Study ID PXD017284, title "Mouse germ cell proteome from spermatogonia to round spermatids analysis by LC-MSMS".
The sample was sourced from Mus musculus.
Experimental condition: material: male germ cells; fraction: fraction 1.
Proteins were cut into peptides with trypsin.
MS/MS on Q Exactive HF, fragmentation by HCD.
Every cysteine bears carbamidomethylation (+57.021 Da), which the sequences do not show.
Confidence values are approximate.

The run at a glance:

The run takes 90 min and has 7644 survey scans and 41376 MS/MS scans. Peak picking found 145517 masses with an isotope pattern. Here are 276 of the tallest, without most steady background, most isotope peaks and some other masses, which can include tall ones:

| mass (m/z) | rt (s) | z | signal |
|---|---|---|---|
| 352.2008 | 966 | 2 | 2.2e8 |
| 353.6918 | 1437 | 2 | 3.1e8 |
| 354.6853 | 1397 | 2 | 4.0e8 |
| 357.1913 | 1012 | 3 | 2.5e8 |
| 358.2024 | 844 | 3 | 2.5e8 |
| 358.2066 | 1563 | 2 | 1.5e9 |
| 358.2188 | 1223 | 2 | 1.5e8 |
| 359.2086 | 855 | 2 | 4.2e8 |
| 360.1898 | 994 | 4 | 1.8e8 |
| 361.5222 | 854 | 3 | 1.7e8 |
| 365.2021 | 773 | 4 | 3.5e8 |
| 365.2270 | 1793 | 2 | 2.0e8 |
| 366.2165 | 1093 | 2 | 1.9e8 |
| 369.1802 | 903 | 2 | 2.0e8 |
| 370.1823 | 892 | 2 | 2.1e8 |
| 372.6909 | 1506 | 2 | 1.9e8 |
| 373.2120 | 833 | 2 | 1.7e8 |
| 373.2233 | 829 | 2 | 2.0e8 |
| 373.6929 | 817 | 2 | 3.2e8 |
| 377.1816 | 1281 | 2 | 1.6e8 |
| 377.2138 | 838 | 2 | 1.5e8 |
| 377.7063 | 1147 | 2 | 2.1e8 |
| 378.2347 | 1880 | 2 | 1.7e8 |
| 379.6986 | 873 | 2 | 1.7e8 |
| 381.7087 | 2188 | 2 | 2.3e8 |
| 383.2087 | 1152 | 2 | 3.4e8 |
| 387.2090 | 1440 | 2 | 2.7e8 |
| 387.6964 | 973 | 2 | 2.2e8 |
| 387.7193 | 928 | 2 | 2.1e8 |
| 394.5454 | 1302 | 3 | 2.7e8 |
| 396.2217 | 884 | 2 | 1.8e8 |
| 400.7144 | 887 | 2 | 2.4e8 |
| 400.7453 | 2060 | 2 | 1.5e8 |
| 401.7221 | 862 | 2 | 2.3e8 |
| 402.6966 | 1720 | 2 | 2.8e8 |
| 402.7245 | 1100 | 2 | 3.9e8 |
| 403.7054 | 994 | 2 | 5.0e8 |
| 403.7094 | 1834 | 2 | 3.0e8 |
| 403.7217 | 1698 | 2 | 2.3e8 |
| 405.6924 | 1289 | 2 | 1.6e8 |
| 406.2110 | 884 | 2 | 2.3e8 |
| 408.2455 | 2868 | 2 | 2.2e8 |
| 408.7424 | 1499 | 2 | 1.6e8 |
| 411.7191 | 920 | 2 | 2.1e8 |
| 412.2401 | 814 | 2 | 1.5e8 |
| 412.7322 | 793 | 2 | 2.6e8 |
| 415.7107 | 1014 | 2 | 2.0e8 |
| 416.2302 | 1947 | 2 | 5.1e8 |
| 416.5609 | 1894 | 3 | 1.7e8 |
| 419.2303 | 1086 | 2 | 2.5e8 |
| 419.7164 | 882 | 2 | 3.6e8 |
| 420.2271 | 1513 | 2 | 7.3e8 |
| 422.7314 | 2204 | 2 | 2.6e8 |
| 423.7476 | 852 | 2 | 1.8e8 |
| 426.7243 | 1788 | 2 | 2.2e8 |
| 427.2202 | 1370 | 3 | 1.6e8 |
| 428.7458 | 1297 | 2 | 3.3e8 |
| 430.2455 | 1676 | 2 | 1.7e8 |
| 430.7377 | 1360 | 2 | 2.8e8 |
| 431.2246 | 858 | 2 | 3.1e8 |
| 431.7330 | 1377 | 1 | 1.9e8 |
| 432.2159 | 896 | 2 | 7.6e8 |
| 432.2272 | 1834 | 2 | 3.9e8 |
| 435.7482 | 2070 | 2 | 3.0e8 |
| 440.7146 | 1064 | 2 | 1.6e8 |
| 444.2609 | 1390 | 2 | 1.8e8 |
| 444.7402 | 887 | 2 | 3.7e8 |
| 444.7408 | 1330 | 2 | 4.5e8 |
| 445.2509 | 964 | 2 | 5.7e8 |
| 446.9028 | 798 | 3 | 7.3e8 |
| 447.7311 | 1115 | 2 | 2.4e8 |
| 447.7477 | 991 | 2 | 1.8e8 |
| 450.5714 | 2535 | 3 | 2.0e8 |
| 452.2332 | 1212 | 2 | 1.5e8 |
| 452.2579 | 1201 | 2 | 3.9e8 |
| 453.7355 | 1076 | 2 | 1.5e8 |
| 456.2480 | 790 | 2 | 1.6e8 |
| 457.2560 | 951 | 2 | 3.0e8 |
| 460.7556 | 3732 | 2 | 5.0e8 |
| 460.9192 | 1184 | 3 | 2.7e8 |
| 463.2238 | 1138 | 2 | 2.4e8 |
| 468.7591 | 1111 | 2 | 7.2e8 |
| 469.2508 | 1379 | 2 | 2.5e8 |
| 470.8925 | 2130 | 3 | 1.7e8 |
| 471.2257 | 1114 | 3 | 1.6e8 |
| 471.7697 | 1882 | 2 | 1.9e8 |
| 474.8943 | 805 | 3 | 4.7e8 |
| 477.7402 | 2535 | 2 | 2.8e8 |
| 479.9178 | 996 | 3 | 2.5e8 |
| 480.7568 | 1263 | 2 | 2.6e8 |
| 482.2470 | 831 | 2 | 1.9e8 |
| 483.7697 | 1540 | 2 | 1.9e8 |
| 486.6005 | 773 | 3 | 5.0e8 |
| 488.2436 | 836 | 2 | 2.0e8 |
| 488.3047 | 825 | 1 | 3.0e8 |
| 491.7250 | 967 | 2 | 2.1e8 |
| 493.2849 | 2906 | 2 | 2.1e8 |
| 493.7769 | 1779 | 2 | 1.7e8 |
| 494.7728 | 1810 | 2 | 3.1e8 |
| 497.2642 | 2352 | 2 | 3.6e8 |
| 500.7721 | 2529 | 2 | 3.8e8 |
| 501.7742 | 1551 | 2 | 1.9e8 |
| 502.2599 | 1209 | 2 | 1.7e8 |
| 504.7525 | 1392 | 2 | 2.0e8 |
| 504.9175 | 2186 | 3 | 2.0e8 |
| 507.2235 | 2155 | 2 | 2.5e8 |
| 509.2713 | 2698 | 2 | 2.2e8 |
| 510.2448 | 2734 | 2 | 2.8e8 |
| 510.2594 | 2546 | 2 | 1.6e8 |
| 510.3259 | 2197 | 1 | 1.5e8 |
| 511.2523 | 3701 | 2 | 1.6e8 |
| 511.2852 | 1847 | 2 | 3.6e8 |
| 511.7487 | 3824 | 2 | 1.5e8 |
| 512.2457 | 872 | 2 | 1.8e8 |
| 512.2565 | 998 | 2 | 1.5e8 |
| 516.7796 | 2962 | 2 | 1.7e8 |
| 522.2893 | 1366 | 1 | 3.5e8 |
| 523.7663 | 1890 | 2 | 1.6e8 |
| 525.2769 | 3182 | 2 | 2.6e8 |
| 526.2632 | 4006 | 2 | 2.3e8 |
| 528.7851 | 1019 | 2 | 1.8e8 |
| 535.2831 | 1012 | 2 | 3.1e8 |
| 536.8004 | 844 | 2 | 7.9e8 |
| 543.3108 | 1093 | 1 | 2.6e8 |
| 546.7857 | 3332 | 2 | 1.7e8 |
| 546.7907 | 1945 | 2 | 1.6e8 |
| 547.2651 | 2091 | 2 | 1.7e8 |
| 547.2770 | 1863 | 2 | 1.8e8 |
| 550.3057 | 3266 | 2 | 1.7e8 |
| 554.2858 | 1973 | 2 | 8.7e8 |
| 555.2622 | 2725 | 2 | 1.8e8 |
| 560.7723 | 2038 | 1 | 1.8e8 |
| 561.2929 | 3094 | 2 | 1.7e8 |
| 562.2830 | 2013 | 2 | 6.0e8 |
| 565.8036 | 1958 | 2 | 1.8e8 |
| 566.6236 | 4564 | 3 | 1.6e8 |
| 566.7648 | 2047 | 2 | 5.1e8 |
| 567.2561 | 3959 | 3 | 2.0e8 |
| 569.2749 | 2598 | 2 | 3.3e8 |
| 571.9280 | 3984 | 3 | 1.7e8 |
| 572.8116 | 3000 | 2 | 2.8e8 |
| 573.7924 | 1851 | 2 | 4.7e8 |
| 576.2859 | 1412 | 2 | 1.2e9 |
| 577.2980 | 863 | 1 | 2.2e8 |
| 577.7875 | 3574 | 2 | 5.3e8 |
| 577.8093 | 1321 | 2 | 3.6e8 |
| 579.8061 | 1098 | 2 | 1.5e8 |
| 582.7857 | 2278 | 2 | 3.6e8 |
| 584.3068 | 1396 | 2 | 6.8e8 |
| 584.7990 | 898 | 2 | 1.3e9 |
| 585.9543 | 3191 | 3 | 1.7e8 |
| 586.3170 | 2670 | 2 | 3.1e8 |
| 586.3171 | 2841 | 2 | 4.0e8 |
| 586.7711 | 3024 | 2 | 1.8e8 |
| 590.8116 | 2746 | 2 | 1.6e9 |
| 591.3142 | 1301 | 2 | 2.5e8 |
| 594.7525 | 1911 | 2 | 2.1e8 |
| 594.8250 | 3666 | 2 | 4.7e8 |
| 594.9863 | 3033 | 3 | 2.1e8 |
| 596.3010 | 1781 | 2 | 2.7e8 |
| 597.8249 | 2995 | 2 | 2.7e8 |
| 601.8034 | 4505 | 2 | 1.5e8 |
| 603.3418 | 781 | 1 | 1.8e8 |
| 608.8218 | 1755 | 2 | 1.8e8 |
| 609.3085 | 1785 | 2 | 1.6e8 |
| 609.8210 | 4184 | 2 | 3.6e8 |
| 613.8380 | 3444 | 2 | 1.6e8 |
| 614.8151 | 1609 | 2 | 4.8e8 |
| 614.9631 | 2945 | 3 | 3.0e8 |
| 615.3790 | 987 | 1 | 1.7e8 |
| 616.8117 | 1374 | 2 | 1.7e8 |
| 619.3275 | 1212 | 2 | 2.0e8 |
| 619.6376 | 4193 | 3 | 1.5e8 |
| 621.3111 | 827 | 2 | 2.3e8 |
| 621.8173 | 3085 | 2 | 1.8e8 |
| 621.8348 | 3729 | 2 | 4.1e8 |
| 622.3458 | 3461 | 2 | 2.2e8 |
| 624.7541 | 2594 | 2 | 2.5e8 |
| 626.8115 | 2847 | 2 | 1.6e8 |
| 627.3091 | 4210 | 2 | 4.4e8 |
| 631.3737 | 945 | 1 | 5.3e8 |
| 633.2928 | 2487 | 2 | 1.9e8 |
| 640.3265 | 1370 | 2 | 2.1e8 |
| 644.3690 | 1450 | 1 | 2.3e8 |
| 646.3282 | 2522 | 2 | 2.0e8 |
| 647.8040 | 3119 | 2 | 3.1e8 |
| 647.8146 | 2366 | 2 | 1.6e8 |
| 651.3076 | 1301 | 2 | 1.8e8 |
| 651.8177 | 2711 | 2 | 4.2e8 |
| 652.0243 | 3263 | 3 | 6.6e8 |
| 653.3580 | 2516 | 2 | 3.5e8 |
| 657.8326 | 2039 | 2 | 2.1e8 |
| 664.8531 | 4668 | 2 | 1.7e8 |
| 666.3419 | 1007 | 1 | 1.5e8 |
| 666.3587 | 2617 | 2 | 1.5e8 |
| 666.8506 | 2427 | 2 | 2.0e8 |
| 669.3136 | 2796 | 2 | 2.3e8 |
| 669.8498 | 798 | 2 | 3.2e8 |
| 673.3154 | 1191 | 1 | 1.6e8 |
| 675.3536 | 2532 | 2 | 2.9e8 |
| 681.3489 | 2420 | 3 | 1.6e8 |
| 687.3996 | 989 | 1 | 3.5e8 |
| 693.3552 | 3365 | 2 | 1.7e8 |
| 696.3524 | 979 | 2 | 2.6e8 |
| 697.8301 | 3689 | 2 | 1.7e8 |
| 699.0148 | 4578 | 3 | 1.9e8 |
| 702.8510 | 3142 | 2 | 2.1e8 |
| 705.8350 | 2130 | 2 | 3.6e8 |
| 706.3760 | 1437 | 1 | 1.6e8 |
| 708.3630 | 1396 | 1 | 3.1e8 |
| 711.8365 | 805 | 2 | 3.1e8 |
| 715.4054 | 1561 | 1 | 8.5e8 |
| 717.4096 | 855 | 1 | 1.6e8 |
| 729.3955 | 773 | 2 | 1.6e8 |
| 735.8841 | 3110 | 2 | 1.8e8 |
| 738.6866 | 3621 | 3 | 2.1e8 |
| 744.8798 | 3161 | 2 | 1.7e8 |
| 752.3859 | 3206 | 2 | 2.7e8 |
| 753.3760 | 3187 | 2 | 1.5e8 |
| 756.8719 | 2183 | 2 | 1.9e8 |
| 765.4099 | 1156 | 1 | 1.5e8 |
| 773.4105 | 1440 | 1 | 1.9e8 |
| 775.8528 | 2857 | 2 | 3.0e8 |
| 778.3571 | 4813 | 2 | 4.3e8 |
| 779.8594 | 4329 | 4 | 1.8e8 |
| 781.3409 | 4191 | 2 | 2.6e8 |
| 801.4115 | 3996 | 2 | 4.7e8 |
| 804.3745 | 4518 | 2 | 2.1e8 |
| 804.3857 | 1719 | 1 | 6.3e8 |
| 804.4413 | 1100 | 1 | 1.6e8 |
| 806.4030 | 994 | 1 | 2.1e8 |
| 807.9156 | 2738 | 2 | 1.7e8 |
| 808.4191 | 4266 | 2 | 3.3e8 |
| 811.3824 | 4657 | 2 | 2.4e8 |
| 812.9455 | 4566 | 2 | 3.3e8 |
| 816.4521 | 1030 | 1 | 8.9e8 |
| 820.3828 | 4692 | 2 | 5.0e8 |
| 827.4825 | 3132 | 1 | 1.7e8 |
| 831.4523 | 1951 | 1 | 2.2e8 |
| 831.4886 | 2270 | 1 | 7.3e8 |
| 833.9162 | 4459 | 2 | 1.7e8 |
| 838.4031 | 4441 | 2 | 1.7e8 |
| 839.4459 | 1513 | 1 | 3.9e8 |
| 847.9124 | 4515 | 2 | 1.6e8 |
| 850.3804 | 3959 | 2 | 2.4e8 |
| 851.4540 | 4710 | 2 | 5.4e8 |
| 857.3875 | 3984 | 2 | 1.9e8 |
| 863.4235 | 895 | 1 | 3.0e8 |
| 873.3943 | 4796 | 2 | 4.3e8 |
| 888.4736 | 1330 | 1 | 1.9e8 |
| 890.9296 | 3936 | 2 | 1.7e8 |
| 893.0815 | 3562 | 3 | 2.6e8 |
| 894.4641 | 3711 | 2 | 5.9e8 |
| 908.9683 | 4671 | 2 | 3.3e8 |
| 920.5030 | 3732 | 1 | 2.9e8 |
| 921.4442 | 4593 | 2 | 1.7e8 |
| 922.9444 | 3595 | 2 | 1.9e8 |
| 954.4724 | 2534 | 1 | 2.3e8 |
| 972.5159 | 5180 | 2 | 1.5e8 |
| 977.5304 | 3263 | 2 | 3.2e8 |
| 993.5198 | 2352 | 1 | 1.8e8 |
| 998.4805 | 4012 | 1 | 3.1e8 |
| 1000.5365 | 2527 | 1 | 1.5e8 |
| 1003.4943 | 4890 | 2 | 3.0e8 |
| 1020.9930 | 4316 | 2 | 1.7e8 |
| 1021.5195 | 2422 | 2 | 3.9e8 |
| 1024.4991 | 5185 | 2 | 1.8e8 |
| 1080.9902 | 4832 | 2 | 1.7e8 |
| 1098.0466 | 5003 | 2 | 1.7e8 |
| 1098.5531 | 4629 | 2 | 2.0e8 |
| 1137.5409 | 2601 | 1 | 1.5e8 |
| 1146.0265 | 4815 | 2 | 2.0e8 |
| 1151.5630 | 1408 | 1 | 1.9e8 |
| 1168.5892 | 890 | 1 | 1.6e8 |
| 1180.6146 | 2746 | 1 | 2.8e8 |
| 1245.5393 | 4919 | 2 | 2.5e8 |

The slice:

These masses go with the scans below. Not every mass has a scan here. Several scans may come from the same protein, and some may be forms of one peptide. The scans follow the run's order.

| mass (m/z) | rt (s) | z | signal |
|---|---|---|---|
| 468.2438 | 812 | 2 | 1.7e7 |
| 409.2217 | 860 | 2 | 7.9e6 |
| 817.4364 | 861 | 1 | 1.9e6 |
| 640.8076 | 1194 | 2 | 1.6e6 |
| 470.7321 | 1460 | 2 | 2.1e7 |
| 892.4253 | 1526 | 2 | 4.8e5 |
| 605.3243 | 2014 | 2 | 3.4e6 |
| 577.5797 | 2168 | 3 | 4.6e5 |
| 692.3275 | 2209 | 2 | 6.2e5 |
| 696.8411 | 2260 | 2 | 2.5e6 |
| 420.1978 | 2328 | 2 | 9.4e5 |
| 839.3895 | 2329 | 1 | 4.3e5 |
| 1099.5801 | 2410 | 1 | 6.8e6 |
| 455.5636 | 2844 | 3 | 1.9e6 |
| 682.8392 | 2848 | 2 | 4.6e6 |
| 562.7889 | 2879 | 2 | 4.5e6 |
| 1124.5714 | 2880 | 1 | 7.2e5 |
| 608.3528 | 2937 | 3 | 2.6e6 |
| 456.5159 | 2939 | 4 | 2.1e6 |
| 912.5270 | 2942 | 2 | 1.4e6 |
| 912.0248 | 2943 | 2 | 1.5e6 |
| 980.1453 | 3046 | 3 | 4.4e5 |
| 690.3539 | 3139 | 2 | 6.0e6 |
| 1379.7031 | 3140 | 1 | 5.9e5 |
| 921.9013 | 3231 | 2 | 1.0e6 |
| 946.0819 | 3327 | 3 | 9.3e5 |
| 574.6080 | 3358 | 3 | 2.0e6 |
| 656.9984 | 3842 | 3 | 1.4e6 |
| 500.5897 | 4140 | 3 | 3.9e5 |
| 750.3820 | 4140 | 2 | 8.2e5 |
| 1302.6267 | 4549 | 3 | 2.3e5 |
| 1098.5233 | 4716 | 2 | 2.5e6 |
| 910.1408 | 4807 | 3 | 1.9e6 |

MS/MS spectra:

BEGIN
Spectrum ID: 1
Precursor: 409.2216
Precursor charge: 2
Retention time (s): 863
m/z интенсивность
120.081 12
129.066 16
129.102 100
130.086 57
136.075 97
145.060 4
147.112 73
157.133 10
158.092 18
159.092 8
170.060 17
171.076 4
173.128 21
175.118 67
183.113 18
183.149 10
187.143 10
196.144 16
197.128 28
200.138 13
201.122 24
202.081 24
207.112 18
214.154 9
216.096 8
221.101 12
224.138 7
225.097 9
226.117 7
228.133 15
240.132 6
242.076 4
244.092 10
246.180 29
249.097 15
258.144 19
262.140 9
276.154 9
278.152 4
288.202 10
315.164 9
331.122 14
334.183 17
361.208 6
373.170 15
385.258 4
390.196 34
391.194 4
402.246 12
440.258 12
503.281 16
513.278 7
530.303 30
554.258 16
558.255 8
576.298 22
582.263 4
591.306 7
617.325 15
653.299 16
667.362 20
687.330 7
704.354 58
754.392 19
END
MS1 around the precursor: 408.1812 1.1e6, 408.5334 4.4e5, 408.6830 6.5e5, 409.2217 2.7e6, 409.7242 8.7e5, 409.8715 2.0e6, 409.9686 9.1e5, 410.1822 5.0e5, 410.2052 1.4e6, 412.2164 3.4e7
Peptide call: ISNINEK
Chance of being right: 99%
Could also be: none
Source protein: Phosphatidylinositol-3,5-bisphosphate 3-phosphatase MTMR3 (Mtmr3, Q8K296)
Marked peaks:
129.102: y1-H2O
147.112: y1
704.354: y6
130.086: y1-NH3
390.196: y3
201.122: b2
173.128: a2
258.144: y2-H2O
183.113: b2-H2O
503.281: y4
373.170: y3-NH3
617.325: y5
276.154: y2
315.164: b3
687.330: y6-NH3
Apparently also in the isolation window: LDGSTSHQNLR/3 at m/z 409.87, with y1 175.118, y2 288.202, y3 402.246, y4 530.303, y5 667.362, y6 754.392

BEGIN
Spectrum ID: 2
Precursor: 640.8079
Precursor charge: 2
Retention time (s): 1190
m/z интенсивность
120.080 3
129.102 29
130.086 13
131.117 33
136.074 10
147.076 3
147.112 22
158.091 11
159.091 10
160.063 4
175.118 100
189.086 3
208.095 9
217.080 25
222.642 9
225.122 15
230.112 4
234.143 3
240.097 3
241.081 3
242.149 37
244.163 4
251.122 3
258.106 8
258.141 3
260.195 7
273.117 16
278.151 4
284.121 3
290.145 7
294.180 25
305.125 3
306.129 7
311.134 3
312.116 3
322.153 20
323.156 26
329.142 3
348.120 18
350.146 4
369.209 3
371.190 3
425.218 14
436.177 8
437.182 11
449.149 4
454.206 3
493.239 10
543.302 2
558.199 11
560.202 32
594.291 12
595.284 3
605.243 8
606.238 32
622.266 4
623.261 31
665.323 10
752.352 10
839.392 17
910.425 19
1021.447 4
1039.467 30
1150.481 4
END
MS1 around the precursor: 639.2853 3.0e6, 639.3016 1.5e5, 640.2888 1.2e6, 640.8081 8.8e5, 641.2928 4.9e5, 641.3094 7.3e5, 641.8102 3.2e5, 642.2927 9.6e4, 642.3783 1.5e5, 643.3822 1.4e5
Peptide call: LQEASSATSQMK
Chance of being right: 99%
Could also be: none
Source protein: Proline-rich coiled-coil 2B (Prrc2b, F8WHT3)
Marked peaks:
242.149: b2
1039.467: y10
129.102: y1-H2O
147.112: y1
910.425: y9
839.392: y8
225.122: b2-NH3
130.086: y1-NH3
594.291: y5
752.352: y7
493.239: y4
665.323: y6
1021.447: y10-H2O
278.151: y2
371.190: b3
329.142: internal-QEA
311.134: internal-QEA-H2O

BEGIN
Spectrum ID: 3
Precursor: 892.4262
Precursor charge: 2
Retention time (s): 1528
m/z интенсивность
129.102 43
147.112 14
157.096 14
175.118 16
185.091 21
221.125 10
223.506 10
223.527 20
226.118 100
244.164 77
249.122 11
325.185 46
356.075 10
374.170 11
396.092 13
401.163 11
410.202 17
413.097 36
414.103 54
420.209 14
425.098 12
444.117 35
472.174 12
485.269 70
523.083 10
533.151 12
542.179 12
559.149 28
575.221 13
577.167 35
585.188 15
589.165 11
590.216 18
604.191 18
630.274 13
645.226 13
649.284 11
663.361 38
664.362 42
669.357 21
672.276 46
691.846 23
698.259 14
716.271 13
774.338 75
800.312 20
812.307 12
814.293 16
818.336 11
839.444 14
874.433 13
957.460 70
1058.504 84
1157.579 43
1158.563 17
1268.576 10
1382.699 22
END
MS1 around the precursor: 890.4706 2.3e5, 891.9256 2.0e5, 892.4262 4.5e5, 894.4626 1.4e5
Peptide call: DTPSPQVTGGSSPSPGPSK via the M+1 peak
Chance of being right: 90%
Could also be: none
Source protein: Microtubule-associated tumor suppressor 1 homolog (Mtus1, Q5HZI1)
Marked peaks:
1058.504: y12
485.269: y5
957.460: y11
325.185: internal-PQV
129.102: y1-H2O
1157.579: y13
691.846: y15(2+)
1382.699: y15
669.357: y7
410.202: internal-PSPQ
147.112: y1
401.163: b4

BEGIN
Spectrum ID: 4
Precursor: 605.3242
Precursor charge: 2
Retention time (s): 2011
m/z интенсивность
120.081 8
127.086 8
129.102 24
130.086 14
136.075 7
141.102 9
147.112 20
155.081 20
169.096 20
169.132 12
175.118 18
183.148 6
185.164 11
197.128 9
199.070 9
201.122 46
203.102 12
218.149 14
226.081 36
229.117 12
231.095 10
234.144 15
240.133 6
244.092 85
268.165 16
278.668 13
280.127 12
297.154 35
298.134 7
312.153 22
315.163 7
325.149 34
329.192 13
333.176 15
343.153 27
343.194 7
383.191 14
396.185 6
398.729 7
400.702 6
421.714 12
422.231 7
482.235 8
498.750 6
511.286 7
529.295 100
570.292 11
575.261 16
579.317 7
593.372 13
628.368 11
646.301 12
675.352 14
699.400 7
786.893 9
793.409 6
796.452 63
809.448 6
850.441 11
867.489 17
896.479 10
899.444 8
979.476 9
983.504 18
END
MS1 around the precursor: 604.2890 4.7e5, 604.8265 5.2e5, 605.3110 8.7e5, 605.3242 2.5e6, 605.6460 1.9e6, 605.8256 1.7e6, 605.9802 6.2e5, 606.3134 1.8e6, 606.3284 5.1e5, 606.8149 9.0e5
Peptide call: ENVAPAVPVDAK
Chance of being right: 99%
Could also be: none
Source protein: Phosphatidylinositol-3,5-bisphosphate 3-phosphatase MTMR3 (Mtmr3, Q8K296)
Marked peaks:
529.295: y5
244.092: b2
796.452: y8
201.122: y2-NH3
226.081: b2-H2O
325.149: b3-H2O
129.102: y1-H2O
312.153: internal-PVD
147.112: y1
169.096: internal-AP
867.489: y9
268.165: internal-VAP
333.176: y3
130.086: y1-NH3
218.149: y2
383.191: internal-PVDA
169.132: internal-VP-CO
628.368: y6
197.128: internal-VP
141.102: internal-AP-CO
315.163: a3
511.286: y5-H2O
398.729: y8(2+)
699.400: y7
240.133: internal-APA
396.185: b4-H2O

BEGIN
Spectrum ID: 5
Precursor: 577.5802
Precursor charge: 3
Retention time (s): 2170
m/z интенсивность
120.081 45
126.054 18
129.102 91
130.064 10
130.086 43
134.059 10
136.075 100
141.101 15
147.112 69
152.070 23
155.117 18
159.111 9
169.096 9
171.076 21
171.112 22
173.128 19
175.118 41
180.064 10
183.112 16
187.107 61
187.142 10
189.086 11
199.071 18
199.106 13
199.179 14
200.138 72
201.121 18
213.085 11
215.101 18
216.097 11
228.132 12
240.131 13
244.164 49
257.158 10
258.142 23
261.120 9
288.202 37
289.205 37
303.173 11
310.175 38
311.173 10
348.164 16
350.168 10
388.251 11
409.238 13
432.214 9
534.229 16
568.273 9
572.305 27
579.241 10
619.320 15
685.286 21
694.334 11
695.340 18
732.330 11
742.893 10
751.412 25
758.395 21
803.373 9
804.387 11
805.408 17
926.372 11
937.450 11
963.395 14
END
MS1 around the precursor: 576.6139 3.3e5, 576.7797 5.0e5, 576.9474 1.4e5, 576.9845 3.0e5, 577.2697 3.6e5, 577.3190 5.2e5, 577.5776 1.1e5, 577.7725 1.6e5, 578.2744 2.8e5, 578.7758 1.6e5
Peptide call: YPTPN[+0.9840]GHCANWEAGR
Chance of being right: 80%
Could also be: anything else, probability 20%
Source protein: Phosphatidylinositol-3,5-bisphosphate 3-phosphatase MTMR3 (Mtmr3, Q8K296), if the peptide is right
Marked peaks:
136.075: imm. Y
175.118: y1
963.395: y8
732.330: y6
303.173: y3
579.241: y10(2+)
432.214: y4
803.373: y7
261.120: b2

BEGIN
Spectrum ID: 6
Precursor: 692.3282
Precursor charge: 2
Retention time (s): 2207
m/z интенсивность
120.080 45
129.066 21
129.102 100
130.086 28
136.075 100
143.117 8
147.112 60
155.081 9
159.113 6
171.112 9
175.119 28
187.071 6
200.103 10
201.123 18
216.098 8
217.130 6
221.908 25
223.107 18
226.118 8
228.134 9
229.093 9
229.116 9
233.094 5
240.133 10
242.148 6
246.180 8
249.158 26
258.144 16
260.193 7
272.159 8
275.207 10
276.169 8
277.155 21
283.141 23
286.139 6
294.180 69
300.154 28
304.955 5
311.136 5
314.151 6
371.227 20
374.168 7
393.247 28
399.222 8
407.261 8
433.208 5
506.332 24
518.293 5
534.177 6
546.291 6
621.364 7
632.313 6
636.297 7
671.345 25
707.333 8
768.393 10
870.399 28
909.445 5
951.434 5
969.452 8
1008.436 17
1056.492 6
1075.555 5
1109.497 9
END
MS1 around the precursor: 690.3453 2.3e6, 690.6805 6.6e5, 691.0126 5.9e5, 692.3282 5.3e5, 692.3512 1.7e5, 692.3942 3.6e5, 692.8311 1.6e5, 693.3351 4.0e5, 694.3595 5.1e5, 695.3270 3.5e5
Peptide call: AGAQSVYACELSK
Chance of being right: 98%
Could also be: none
Source protein: Protein arginine N-methyltransferase 9 (Prmt9, Q3U3W5)
Marked peaks:
136.075: imm. Y
129.102: y1-H2O
147.112: y1
130.086: y1-NH3
870.399: y7
129.066: b2
200.103: b3
707.333: y6
969.452: y8
636.297: y5
1056.492: y9
311.136: b4-NH3

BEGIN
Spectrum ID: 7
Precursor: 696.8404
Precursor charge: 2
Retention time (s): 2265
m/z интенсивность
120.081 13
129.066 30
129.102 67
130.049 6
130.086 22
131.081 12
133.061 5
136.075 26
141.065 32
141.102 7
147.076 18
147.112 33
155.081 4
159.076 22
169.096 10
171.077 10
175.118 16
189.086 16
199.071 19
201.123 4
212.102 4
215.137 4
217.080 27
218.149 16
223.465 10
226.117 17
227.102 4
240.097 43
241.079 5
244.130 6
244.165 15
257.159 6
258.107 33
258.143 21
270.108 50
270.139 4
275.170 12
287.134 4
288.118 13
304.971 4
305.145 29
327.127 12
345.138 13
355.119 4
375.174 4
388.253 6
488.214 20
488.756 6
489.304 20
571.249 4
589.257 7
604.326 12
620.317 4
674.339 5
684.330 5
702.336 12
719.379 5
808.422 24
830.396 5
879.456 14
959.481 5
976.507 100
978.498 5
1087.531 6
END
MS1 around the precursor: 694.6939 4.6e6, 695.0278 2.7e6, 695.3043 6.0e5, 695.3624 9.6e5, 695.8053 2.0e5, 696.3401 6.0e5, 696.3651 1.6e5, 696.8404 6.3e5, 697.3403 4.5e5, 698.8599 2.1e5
Peptide call: ASEQPAGFDTLQK via the M+1 peak
Chance of being right: 99%
Could also be: none
Source protein: Phosphatidylinositol-3,5-bisphosphate 3-phosphatase MTMR3 (Mtmr3, Q8K296)
Marked peaks:
976.507: y9
129.102: y1-H2O
270.108: b3-H2O
240.097: internal-EQ-H2O
258.107: internal-EQ
147.112: y1
141.065: b2-H2O
129.066: internal-AG
217.080: internal-SE
808.422: y7
159.076: b2
130.086: y1-NH3
258.143: y2-NH3
488.214: internal-PAGFD
489.304: y4
199.071: internal-SE-H2O
226.117: internal-QP
189.086: internal-SE-CO
879.456: y8
345.138: internal-SEQ
288.118: b3
120.081: imm. F
275.170: y2
604.326: y5
131.081: a2
327.127: internal-SEQ-H2O
169.096: internal-PA
141.102: internal-PA-CO
589.257: internal-PAGFDT
257.159: y2-H2O
1087.531: y10-NH3
388.253: y3
488.756: y9(2+)
959.481: y9-NH3
215.137: internal-TL

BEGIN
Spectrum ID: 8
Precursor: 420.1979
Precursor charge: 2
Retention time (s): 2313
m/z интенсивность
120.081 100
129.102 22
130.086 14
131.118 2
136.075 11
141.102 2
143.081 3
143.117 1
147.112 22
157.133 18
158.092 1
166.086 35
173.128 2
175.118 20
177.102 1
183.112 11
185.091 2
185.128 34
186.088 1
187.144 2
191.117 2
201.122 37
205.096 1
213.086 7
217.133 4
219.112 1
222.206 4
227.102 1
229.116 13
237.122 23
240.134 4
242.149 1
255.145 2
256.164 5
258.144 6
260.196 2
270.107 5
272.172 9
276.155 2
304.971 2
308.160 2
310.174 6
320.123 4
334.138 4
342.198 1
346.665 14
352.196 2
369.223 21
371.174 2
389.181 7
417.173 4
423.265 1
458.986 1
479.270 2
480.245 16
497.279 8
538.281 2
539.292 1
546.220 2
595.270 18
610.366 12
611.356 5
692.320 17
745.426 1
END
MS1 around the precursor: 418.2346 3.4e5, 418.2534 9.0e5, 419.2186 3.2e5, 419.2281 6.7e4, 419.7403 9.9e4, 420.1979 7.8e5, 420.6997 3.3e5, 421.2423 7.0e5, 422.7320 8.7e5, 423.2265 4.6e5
Peptide call: FPDGFEK
Chance of being right: 99%
Could also be: none
Source protein: ATP-binding cassette sub-family F member 3 (Abcf3, Q8K268)
Marked peaks:
120.081: imm. F
129.102: y1-H2O
147.112: y1
595.270: y5
692.320: y6
480.245: y4
130.086: y1-NH3
346.665: y6(2+)
389.181: a4
258.144: y2-H2O
270.107: internal-PDG
320.123: internal-DGF
417.173: b4
217.133: a2
334.138: internal-GFE
276.155: y2
546.220: internal-PDGFE

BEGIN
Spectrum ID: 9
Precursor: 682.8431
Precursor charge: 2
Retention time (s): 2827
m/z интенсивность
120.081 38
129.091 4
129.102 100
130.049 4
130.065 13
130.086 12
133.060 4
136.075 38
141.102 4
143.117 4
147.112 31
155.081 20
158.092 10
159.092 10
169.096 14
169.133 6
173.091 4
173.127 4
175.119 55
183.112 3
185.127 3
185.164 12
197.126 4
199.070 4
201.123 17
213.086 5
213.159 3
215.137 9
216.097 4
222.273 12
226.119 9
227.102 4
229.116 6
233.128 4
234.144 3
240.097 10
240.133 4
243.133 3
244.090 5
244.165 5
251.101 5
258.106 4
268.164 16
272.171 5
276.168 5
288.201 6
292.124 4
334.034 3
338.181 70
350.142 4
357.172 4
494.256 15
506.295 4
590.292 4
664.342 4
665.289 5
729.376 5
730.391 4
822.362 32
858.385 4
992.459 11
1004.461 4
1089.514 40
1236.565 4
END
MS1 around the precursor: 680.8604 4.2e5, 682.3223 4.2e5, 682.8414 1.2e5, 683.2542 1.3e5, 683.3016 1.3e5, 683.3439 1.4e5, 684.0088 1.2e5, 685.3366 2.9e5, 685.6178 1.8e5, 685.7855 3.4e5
Peptide call: KFPGLPEEEYR
Chance of being right: 99%
Could also be: none
Source protein: ATP-binding cassette sub-family F member 3 (Abcf3, Q8K268)
Marked peaks:
338.181: y2
175.119: y1
1089.514: y9
120.081: imm. F
136.075: imm. Y
822.362: y6
155.081: internal-PG
268.164: internal-PGL
494.256: internal-PGLPE
992.459: y8
158.092: y1-NH3
276.168: b2
272.171: b5(2+)
227.102: internal-PE
1236.565: y10

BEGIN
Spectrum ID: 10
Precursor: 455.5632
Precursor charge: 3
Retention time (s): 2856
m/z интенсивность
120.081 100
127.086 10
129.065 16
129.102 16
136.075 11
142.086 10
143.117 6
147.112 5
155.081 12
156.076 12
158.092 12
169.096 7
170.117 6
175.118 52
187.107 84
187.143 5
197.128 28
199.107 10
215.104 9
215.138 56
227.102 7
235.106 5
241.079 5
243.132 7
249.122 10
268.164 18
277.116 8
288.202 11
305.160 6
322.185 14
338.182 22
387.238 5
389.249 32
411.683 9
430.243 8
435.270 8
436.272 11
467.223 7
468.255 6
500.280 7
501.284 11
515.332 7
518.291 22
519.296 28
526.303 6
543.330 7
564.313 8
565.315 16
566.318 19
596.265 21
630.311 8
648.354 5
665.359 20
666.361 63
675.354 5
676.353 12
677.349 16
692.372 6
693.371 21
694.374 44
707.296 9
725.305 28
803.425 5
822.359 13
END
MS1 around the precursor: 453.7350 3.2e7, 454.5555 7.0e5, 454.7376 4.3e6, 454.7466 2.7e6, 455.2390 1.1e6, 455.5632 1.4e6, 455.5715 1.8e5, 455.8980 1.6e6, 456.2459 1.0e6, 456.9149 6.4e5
Same neutral mass as scan 9, at another charge and at about the same time. Recurring here: that scan's y1, y2 and y6.
Peptide call: KFPGLPEEEYR
Chance of being right: 99%
Could also be: none
Source protein: ATP-binding cassette sub-family F member 3 (Abcf3, Q8K268)
Marked peaks:
120.081: imm. F
175.118: y1
725.305: y5
338.182: y2
596.265: y4
268.164: internal-PGL
822.359: y6
158.092: y1-NH3
136.075: imm. Y
707.296: y5-H2O
411.683: y6(2+)
430.243: b4
467.223: y3
543.330: b5
515.332: a5
526.303: b5-NH3

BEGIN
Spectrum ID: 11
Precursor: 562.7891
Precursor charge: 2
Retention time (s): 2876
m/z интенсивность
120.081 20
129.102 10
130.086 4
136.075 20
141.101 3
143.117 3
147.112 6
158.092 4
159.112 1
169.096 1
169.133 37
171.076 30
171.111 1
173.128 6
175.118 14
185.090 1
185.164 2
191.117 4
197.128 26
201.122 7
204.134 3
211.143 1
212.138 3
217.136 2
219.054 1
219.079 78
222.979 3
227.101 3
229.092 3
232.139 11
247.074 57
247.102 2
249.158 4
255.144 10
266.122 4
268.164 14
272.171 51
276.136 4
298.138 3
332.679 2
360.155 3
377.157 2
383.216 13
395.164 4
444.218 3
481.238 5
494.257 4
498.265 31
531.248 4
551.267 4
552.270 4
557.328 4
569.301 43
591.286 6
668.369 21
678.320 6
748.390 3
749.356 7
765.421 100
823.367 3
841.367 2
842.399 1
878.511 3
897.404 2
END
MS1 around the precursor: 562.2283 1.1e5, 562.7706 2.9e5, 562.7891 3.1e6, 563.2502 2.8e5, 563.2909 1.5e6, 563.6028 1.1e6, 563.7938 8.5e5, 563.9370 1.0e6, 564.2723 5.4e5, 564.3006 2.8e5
Peptide call: DMLPVAPEPR
Chance of being right: 99%
Could also be: none
Source protein: Phosphatidylinositol-3,5-bisphosphate 3-phosphatase MTMR3 (Mtmr3, Q8K296)
Marked peaks:
765.421: y7
219.079: a2
247.074: b2
272.171: y2
569.301: y5
169.133: internal-PV-CO
498.265: y4
197.128: internal-PV
668.369: y6
268.164: internal-PVA
175.118: y1
383.216: y7(2+)
255.144: y2-NH3
481.238: y4-NH3
552.270: y5-NH3
494.257: internal-PVAPE
158.092: y1-NH3
298.138: internal-APE
360.155: b3
227.101: internal-PE
878.511: y8
748.390: y7-NH3
143.117: internal-VA-CO
141.101: internal-AP-CO
169.096: internal-AP
211.143: internal-LP
171.111: internal-VA

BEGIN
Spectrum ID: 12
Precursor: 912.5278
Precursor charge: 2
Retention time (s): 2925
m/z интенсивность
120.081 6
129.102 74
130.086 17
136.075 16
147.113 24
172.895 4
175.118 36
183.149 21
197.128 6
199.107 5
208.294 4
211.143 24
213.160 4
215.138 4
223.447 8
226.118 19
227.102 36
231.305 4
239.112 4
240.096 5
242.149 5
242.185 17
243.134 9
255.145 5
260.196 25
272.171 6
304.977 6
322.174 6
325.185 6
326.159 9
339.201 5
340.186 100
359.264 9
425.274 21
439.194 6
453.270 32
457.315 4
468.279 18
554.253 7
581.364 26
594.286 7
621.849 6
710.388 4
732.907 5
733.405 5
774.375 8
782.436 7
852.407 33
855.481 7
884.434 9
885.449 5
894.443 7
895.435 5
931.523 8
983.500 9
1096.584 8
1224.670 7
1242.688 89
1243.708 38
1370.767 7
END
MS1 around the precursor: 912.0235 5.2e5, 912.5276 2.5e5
Peptide call: LPELKPVDKESEVVLK via the M+1 peak
Chance of being right: 99%
Could also be: none
Source protein: ATP-binding cassette sub-family F member 3 (Abcf3, Q8K268)
Marked peaks:
340.186: b3
1242.688: y11
129.102: y1-H2O
227.102: internal-PE
453.270: b4
581.364: b5
260.196: y2
147.113: y1
211.143: b2
425.274: a4
183.149: a2
468.279: internal-PELK
242.185: y2-H2O
130.086: y1-NH3
243.134: internal-EL
359.264: y3
782.436: b14(2+)
855.481: y15(2+)
1224.670: y11-H2O
322.174: b3-H2O
621.849: y11(2+)
197.128: internal-PV
199.107: internal-PE-CO
215.138: internal-EL-CO
213.160: internal-VL

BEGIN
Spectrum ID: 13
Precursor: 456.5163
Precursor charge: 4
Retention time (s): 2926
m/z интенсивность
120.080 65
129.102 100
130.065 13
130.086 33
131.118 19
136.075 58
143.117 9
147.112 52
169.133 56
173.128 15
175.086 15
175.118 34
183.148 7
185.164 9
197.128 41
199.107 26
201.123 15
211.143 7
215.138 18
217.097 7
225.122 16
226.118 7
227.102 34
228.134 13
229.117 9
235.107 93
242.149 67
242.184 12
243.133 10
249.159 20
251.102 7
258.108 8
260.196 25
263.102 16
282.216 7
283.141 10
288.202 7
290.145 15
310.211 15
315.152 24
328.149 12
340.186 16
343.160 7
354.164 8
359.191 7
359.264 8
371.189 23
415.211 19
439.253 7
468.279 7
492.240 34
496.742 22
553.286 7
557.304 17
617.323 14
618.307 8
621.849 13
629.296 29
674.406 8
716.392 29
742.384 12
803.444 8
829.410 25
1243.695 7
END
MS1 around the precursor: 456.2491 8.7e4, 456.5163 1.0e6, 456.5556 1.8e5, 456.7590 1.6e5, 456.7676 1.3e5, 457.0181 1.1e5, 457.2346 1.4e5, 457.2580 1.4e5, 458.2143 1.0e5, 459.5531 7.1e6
Peptide call: LPELKPVDKESEVVLK
Chance of being right: 90%
Could also be: none
Source protein: ATP-binding cassette sub-family F member 3 (Abcf3, Q8K268)
Marked peaks:
129.102: y1-H2O
147.112: y1
130.086: y1-NH3
260.196: y2
340.186: b3
621.849: y11(2+)
242.184: y2-H2O
803.444: y7
674.406: y6
359.264: y3
211.143: b2
183.148: a2

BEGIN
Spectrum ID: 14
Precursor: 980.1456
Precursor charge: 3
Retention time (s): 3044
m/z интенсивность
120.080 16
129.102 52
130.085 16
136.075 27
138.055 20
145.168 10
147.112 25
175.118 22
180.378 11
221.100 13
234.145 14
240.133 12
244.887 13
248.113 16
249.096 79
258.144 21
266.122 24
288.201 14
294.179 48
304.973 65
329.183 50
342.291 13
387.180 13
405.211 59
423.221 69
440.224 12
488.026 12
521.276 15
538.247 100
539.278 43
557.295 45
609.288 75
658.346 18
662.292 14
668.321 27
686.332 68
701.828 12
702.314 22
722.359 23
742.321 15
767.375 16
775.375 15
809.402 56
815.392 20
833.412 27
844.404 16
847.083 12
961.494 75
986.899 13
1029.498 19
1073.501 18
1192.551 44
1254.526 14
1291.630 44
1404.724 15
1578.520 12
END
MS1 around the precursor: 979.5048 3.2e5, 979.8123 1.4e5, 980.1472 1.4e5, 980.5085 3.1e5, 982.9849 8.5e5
Peptide call: QHLN[+0.9840]GQISPNSENLLVYANKEESHSK via the M+1 peak
Chance of being right: 85%
Could also be: anything else, probability 15%
Source protein: Probable RNA-binding protein 46 (Rbm46, P86049)
Marked peaks:
249.096: b2-NH3
129.102: y1-H2O
329.183: internal-QIS
1291.630: y11
1192.551: y10
136.075: imm. Y
147.112: y1
266.122: b2
702.314: b13-NH3(2+)
815.392: b15-NH3(2+)
1029.498: y9
1073.501: b10-NH3
248.113: b2-H2O
767.375: b14(2+)
844.404: y7
130.085: y1-NH3
775.375: b7-NH3
1404.724: y12
662.292: b6-NH3
234.145: y2
440.224: b8(2+)
701.828: b13-H2O(2+)

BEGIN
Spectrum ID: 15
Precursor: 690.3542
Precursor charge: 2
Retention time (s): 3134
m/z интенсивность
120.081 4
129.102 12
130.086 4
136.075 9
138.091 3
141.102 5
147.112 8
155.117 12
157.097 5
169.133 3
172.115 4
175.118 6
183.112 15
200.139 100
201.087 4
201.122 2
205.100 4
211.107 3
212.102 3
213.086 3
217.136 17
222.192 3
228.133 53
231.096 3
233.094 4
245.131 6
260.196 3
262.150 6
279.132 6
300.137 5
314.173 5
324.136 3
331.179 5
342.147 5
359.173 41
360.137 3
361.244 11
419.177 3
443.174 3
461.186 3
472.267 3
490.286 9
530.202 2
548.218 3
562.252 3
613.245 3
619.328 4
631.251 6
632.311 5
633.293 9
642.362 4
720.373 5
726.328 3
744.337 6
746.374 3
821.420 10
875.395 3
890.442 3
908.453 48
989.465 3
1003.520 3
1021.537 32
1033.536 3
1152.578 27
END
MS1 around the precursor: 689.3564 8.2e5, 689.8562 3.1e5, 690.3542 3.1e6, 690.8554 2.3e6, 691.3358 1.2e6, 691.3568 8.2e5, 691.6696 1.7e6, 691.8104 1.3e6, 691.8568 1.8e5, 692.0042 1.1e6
Peptide call: NLMISTTEETIK
Chance of being right: 99%
Could also be: none
Source protein: Probable RNA-binding protein 46 (Rbm46, P86049)
Marked peaks:
200.139: a2
228.133: b2
908.453: y8
359.173: b3
1021.537: y9
1152.578: y10
217.136: internal-LM-CO
183.112: internal-IS-H2O
129.102: y1-H2O
361.244: y3
821.420: y7
490.286: y4
147.112: y1
245.131: internal-LM
720.373: y6
342.147: b3-NH3
331.179: a3
130.086: y1-NH3
619.328: y5
211.107: b2-NH3
213.086: internal-TE-H2O
1003.520: y9-H2O
461.186: internal-TTEE
231.096: internal-TE
360.137: internal-TEE
260.196: y2
419.177: internal-STTE
201.122: internal-IS

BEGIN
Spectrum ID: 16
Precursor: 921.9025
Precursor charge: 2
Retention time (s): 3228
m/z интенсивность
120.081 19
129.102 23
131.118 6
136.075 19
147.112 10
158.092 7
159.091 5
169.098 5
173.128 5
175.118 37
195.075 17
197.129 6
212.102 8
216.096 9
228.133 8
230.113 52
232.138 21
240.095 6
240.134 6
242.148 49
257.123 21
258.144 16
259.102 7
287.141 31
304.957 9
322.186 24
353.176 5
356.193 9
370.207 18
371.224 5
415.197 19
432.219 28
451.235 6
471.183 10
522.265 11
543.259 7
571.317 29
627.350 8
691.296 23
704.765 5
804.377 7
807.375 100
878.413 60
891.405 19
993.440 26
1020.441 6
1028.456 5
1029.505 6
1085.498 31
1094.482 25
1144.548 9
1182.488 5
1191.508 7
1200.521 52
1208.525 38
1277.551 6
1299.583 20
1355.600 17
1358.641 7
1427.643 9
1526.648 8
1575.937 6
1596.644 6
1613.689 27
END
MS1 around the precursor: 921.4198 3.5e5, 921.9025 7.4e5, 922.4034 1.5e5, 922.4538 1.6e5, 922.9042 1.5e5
Peptide call: TQSGNFNTDAPGMAEFR
Chance of being right: 99%
Could also be: none
Source protein: Liprin-beta-2 (Ppfibp2, O35711)
Marked peaks:
807.375: y7
878.413: y8
230.113: b2
1208.525: y11
175.118: y1
1613.689: y15
993.440: y9
1094.482: y10
322.186: y2
120.081: imm. F
1355.600: y12
522.265: y4
471.183: b5-NH3
216.096: internal-QS
1526.648: y14
212.102: b2-H2O
259.102: internal-SGN
1191.508: y11-NH3
158.092: y1-NH3

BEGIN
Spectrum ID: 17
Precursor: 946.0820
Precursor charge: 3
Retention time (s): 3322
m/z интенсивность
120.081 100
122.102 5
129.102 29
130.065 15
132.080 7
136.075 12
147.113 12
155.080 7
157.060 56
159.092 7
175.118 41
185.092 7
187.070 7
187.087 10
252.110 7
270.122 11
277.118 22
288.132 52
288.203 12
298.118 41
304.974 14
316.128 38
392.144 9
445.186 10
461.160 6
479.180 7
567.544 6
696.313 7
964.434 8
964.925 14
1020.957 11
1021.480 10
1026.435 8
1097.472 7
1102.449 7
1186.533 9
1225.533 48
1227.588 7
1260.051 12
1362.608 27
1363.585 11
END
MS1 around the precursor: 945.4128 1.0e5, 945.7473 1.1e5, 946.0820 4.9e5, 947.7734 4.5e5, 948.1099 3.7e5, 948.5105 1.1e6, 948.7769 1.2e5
Peptide call: EWFEDSLSQVNHHGAASNETYQER via the M+2 peak
Chance of being right: 90%
Could also be: none
Source protein: Liprin-beta-2 (Ppfibp2, O35711)
Marked peaks:
120.081: imm. F
288.132: a2
1225.533: y11
175.118: y1
298.118: b2-H2O
316.128: b2
1362.608: y12
277.118: internal-FE
1260.051: y22(2+)
136.075: imm. Y
1020.957: y18(2+)
445.186: b3-H2O
392.144: internal-FED
1186.533: y21(2+)
1026.435: y8
964.434: y17(2+)
159.092: imm. W
696.313: y5
252.110: internal-NH
1097.472: y9

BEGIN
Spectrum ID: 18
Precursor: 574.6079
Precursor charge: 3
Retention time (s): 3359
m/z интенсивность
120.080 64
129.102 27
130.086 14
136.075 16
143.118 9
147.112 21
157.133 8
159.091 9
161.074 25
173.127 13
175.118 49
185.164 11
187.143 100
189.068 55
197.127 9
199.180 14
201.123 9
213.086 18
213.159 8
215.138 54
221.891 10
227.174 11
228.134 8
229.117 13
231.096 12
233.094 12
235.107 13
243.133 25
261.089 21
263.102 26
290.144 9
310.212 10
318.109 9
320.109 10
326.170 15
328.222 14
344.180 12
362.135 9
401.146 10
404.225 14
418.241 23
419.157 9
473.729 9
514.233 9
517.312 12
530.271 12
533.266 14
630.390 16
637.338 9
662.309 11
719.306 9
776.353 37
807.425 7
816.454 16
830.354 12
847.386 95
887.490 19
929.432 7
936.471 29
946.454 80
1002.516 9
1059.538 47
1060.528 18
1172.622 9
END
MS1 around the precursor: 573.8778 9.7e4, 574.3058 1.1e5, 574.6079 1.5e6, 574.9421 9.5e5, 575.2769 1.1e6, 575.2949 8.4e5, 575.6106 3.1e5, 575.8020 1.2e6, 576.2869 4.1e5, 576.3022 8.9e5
Peptide call: MGMETLLVANEDKDR
Chance of being right: 99%
Could also be: none
Source protein: Liprin-beta-2 (Ppfibp2, O35711)
Marked peaks:
187.143: internal-TL-CO
847.386: y7
946.454: y8
189.068: b2
215.138: internal-TL
175.118: y1
1059.538: y9
161.074: a2
418.241: y3
261.089: internal-ME
213.086: internal-ET-H2O
326.170: internal-ETL-H2O
328.222: internal-TLL
533.266: y4
199.180: internal-LL-CO
830.354: y7-NH3
530.271: y9(2+)
233.094: internal-ME-CO
344.180: internal-ETL
231.096: internal-ET
227.174: internal-LL
662.309: y5
185.164: internal-LV-CO
310.212: internal-TLL-H2O
320.109: b3
197.127: internal-TL-H2O
290.144: y2
1172.622: y10
419.157: internal-GMET
318.109: internal-GME
637.338: y11(2+)
473.729: y8(2+)
362.135: internal-MET
213.159: internal-LV
929.432: y8-NH3
Apparently also in the isolation window: FDAGELITQR/2 at m/z 575.30, with b2 263.102, y3 404.225, y5 630.390, y7 816.454, y8 887.490, y9 1002.516

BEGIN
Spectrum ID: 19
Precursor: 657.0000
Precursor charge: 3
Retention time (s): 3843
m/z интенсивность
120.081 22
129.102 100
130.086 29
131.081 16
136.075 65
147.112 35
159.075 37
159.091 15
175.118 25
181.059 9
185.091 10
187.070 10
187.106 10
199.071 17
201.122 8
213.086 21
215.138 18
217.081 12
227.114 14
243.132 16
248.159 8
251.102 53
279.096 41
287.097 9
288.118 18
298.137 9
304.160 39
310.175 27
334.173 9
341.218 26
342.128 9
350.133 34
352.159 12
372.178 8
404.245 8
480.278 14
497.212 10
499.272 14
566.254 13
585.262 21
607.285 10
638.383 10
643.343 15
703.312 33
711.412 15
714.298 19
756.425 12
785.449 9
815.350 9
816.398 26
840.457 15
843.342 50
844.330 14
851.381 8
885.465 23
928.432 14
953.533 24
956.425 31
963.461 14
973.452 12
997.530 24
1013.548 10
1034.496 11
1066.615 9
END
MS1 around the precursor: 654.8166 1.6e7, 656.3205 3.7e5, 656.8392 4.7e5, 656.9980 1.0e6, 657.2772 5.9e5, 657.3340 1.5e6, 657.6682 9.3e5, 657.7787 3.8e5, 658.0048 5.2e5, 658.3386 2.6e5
Peptide call: SRPEDEELKELYGLYK
Chance of being right: 99%
Could also be: none
Source protein: Acyl-CoA-binding domain-containing protein 7 (Acbd7, Q9D258)
Marked peaks:
129.102: y1-H2O
136.075: imm. Y
843.342: b7
147.112: y1
956.425: b8
130.086: y1-NH3
310.175: y2
885.465: y7
585.262: b5
714.298: b6
643.343: y5
928.432: a8
227.114: b2-NH3
480.278: y4
756.425: y6
607.285: b10(2+)
815.350: a7
342.128: internal-PED
334.173: internal-LYG
Apparently also in the isolation window: DYAFIHFDER/2 at m/z 656.80, with y1 175.118, b2 279.096, y2 304.160, b3 350.133, y4 566.254, y5 703.312, y6 816.398, y7 963.461, y8 1034.496

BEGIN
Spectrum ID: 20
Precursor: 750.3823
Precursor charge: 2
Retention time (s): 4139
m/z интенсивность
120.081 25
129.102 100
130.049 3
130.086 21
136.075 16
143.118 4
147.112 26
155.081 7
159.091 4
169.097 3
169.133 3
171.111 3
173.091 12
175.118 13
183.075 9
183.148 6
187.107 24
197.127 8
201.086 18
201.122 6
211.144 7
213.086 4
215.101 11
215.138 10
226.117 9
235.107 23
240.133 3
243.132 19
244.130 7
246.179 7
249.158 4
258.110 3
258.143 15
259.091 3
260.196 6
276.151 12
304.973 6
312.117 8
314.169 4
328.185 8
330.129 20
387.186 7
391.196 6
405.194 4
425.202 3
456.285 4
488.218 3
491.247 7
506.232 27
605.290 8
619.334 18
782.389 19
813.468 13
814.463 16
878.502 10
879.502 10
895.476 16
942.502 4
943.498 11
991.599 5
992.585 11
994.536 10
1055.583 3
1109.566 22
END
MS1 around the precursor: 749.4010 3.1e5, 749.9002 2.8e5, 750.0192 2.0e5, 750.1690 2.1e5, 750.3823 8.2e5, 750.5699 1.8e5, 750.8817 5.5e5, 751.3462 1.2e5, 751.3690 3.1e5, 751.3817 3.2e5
Peptide call: DFKDVIYLTEEK
Chance of being right: 98%
Could also be: none
Source protein: Ubiquitin-protein ligase E3A (Ube3a, O08759)
Marked peaks:
129.102: y1-H2O
147.112: y1
120.081: imm. F
235.107: a2
1109.566: y9
130.086: y1-NH3
782.389: y6
619.334: y5
136.075: imm. Y
895.476: y7
258.143: y2-H2O
276.151: y2
328.185: internal-DVI
605.290: b5
387.186: y3-H2O
491.247: internal-DVIY
391.196: b3
405.194: y3
488.218: b4-H2O

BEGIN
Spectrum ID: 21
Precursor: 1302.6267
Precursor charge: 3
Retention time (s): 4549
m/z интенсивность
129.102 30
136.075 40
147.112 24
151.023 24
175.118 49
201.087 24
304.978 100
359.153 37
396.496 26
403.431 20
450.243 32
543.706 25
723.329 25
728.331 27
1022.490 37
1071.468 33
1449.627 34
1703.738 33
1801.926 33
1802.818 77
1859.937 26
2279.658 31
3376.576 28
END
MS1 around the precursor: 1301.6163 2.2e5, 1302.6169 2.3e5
Peptide call: unknown

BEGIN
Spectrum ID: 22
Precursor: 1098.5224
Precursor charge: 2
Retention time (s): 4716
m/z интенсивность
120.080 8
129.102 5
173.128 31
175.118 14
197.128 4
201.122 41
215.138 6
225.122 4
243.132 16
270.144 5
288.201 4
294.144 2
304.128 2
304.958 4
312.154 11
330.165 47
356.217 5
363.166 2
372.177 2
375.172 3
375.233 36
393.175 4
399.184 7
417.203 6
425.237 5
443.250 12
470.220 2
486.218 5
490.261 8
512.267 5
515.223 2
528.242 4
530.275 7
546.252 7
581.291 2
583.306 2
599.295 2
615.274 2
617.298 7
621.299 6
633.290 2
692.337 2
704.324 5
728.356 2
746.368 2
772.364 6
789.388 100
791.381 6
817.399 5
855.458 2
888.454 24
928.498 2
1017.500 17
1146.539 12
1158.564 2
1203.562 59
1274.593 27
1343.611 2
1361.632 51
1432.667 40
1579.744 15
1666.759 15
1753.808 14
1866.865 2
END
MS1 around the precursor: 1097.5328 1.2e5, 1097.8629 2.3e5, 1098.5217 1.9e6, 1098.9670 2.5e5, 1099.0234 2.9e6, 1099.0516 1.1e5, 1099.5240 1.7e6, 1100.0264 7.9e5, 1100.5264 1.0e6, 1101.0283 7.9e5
Peptide call: SLELSSFASAGEEVPAMDSLR
Chance of being right: 99%
Could also be: none
Source protein: Phosphatidylinositol-3,5-bisphosphate 3-phosphatase MTMR3 (Mtmr3, Q8K296)
Marked peaks:
789.388: y7
1203.562: y11
1361.632: y13
330.165: b3
201.122: b2
1432.667: y14
375.233: y3
173.128: a2
1274.593: y12
888.454: y8
1017.500: y9
243.132: internal-LE
1579.744: y15
1666.759: y16
1753.808: y17
175.118: y1
443.250: b4
1146.539: y10
312.154: b3-H2O
490.261: y4
120.080: imm. F
530.275: b5
772.364: y7-NH3
621.299: y5
215.138: internal-LE-CO
512.267: b5-H2O
817.399: b8-H2O
425.237: b4-H2O
356.217: internal-LEL
288.201: y2
197.128: internal-VP
393.175: internal-SSFA
225.122: internal-LE-H2O
746.368: b7-H2O
599.295: b6-H2O
1343.611: y13-H2O
615.274: internal-PAMDSL
1866.865: y18
692.337: y6

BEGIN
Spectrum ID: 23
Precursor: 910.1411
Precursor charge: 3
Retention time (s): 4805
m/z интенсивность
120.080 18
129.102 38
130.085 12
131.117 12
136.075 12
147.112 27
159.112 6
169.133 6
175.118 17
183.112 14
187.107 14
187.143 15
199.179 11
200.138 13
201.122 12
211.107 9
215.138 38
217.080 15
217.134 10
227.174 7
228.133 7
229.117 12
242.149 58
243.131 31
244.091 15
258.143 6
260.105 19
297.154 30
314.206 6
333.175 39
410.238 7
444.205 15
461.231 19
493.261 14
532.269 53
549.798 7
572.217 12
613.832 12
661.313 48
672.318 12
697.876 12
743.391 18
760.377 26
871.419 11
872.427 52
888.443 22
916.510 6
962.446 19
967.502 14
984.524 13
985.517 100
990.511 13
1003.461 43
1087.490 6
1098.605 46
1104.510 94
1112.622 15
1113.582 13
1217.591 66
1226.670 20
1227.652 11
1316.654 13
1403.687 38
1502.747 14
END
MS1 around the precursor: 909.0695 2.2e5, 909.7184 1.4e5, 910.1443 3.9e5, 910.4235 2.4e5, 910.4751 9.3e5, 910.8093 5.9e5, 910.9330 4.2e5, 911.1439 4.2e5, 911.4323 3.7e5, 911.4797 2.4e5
Peptide call: LEGDKESLILQVSVLTDQVEAQGEK
Chance of being right: 99%
Could also be: none
Source protein: Liprin-beta-2 (Ppfibp2, O35711)
Marked peaks:
985.517: b9
1104.510: y10
1217.591: y11
242.149: internal-LQ
532.269: y5
872.427: b8
661.313: y6
1098.605: b10
1003.461: y9
333.175: y3
1403.687: y13
129.102: y1-H2O
215.138: a2
243.131: b2
147.112: y1
760.377: y7
888.443: y8
1226.670: b11
461.231: y4
244.091: internal-DQ
444.205: y4-NH3
217.080: internal-ES
493.261: b9(2+)
967.502: b9-H2O
1502.747: y14
183.112: internal-SL-H2O
187.107: internal-VS
1316.654: y12
200.138: internal-QV-CO
130.085: y1-NH3
201.122: internal-SL
697.876: b13-H2O(2+)
613.832: b11(2+)
672.318: b6
229.117: internal-VE
199.179: internal-LI-CO
871.419: y8-NH3
211.107: internal-VE-H2O
549.798: b10(2+)
227.174: internal-LI
228.133: internal-QV
159.112: internal-VS-CO
258.143: y2-H2O
1087.490: y10-NH3
314.206: internal-SLI

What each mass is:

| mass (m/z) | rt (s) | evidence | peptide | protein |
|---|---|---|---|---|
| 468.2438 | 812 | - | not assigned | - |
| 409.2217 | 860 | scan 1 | ISNINEK | Mtmr3 |
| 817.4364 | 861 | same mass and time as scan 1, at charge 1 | ISNINEK | Mtmr3 |
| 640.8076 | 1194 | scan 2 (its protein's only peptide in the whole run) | LQEASSATSQMK | Prrc2b (rests on one peptide) |
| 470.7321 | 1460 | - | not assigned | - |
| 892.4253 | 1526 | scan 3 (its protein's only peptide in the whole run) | DTPSPQVTGGSSPSPGPSK via the M+1 peak | Mtus1 (rests on one peptide) |
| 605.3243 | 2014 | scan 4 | ENVAPAVPVDAK | Mtmr3 |
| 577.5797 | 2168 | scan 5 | YPTPN[+0.9840]GHCANWEAGR (uncertain) | Mtmr3, if the peptide is right |
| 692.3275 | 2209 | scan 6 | AGAQSVYACELSK | Prmt9 |
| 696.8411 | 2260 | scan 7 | ASEQPAGFDTLQK via the M+1 peak | Mtmr3 |
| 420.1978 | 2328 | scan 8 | FPDGFEK | Abcf3 |
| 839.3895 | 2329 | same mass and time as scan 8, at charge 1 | FPDGFEK | Abcf3 |
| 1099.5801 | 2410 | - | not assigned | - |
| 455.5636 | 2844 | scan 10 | KFPGLPEEEYR | Abcf3 |
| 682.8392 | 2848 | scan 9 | KFPGLPEEEYR | Abcf3 |
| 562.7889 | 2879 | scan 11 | DMLPVAPEPR | Mtmr3 |
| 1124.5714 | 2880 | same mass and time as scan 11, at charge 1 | DMLPVAPEPR | Mtmr3 |
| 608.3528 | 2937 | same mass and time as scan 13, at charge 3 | LPELKPVDKESEVVLK | Abcf3 |
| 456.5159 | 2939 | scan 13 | LPELKPVDKESEVVLK | Abcf3 |
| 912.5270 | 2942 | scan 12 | LPELKPVDKESEVVLK via the M+1 peak | Abcf3 |
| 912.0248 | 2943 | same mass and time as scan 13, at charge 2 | LPELKPVDKESEVVLK | Abcf3 |
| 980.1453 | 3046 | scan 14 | QHLN[+0.9840]GQISPNSENLLVYANKEESHSK via the M+1 peak | Rbm46 |
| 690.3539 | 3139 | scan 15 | NLMISTTEETIK | Rbm46 |
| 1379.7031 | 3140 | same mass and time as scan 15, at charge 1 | NLMISTTEETIK | Rbm46 |
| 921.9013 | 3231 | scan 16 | TQSGNFNTDAPGMAEFR | Ppfibp2 |
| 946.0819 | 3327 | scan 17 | EWFEDSLSQVNHHGAASNETYQER via the M+2 peak | Ppfibp2 |
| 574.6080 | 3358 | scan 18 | MGMETLLVANEDKDR | Ppfibp2 |
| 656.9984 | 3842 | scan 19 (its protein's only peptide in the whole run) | SRPEDEELKELYGLYK | Acbd7 (rests on one peptide) |
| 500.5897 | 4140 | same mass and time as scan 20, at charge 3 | DFKDVIYLTEEK | Ube3a |
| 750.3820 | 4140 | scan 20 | DFKDVIYLTEEK | Ube3a |
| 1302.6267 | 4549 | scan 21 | not assigned | - |
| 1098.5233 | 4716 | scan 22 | SLELSSFASAGEEVPAMDSLR | Mtmr3 |
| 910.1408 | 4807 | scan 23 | LEGDKESLILQVSVLTDQVEAQGEK | Ppfibp2 |

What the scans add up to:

- Scans 1, 4, 7, 11 and 22: 5 peptides of Phosphatidylinositol-3,5-bisphosphate 3-phosphatase MTMR3 (Mtmr3, Q8K296). These scans cover residues 178-184, 647-667, 804-815, 876-885 and 936-948 of its 1196 residues. Scan 5 may belong here too.
- Scans 8, 9, 10, 12 and 13: 3 peptides of ATP-binding cassette sub-family F member 3 (Abcf3, Q8K268). These scans cover residues 464-486 and 581-591 of its 709 residues.
- Scans 14 and 15: 2 peptides of Probable RNA-binding protein 46 (Rbm46, P86049). These scans cover residues 242-253 and 317-342 of its 533 residues.
- Scans 16, 17, 18 and 23: 4 peptides of Liprin-beta-2 (Ppfibp2, O35711). These scans cover residues 87-110, 114-138, 283-297 and 516-532 of its 882 residues.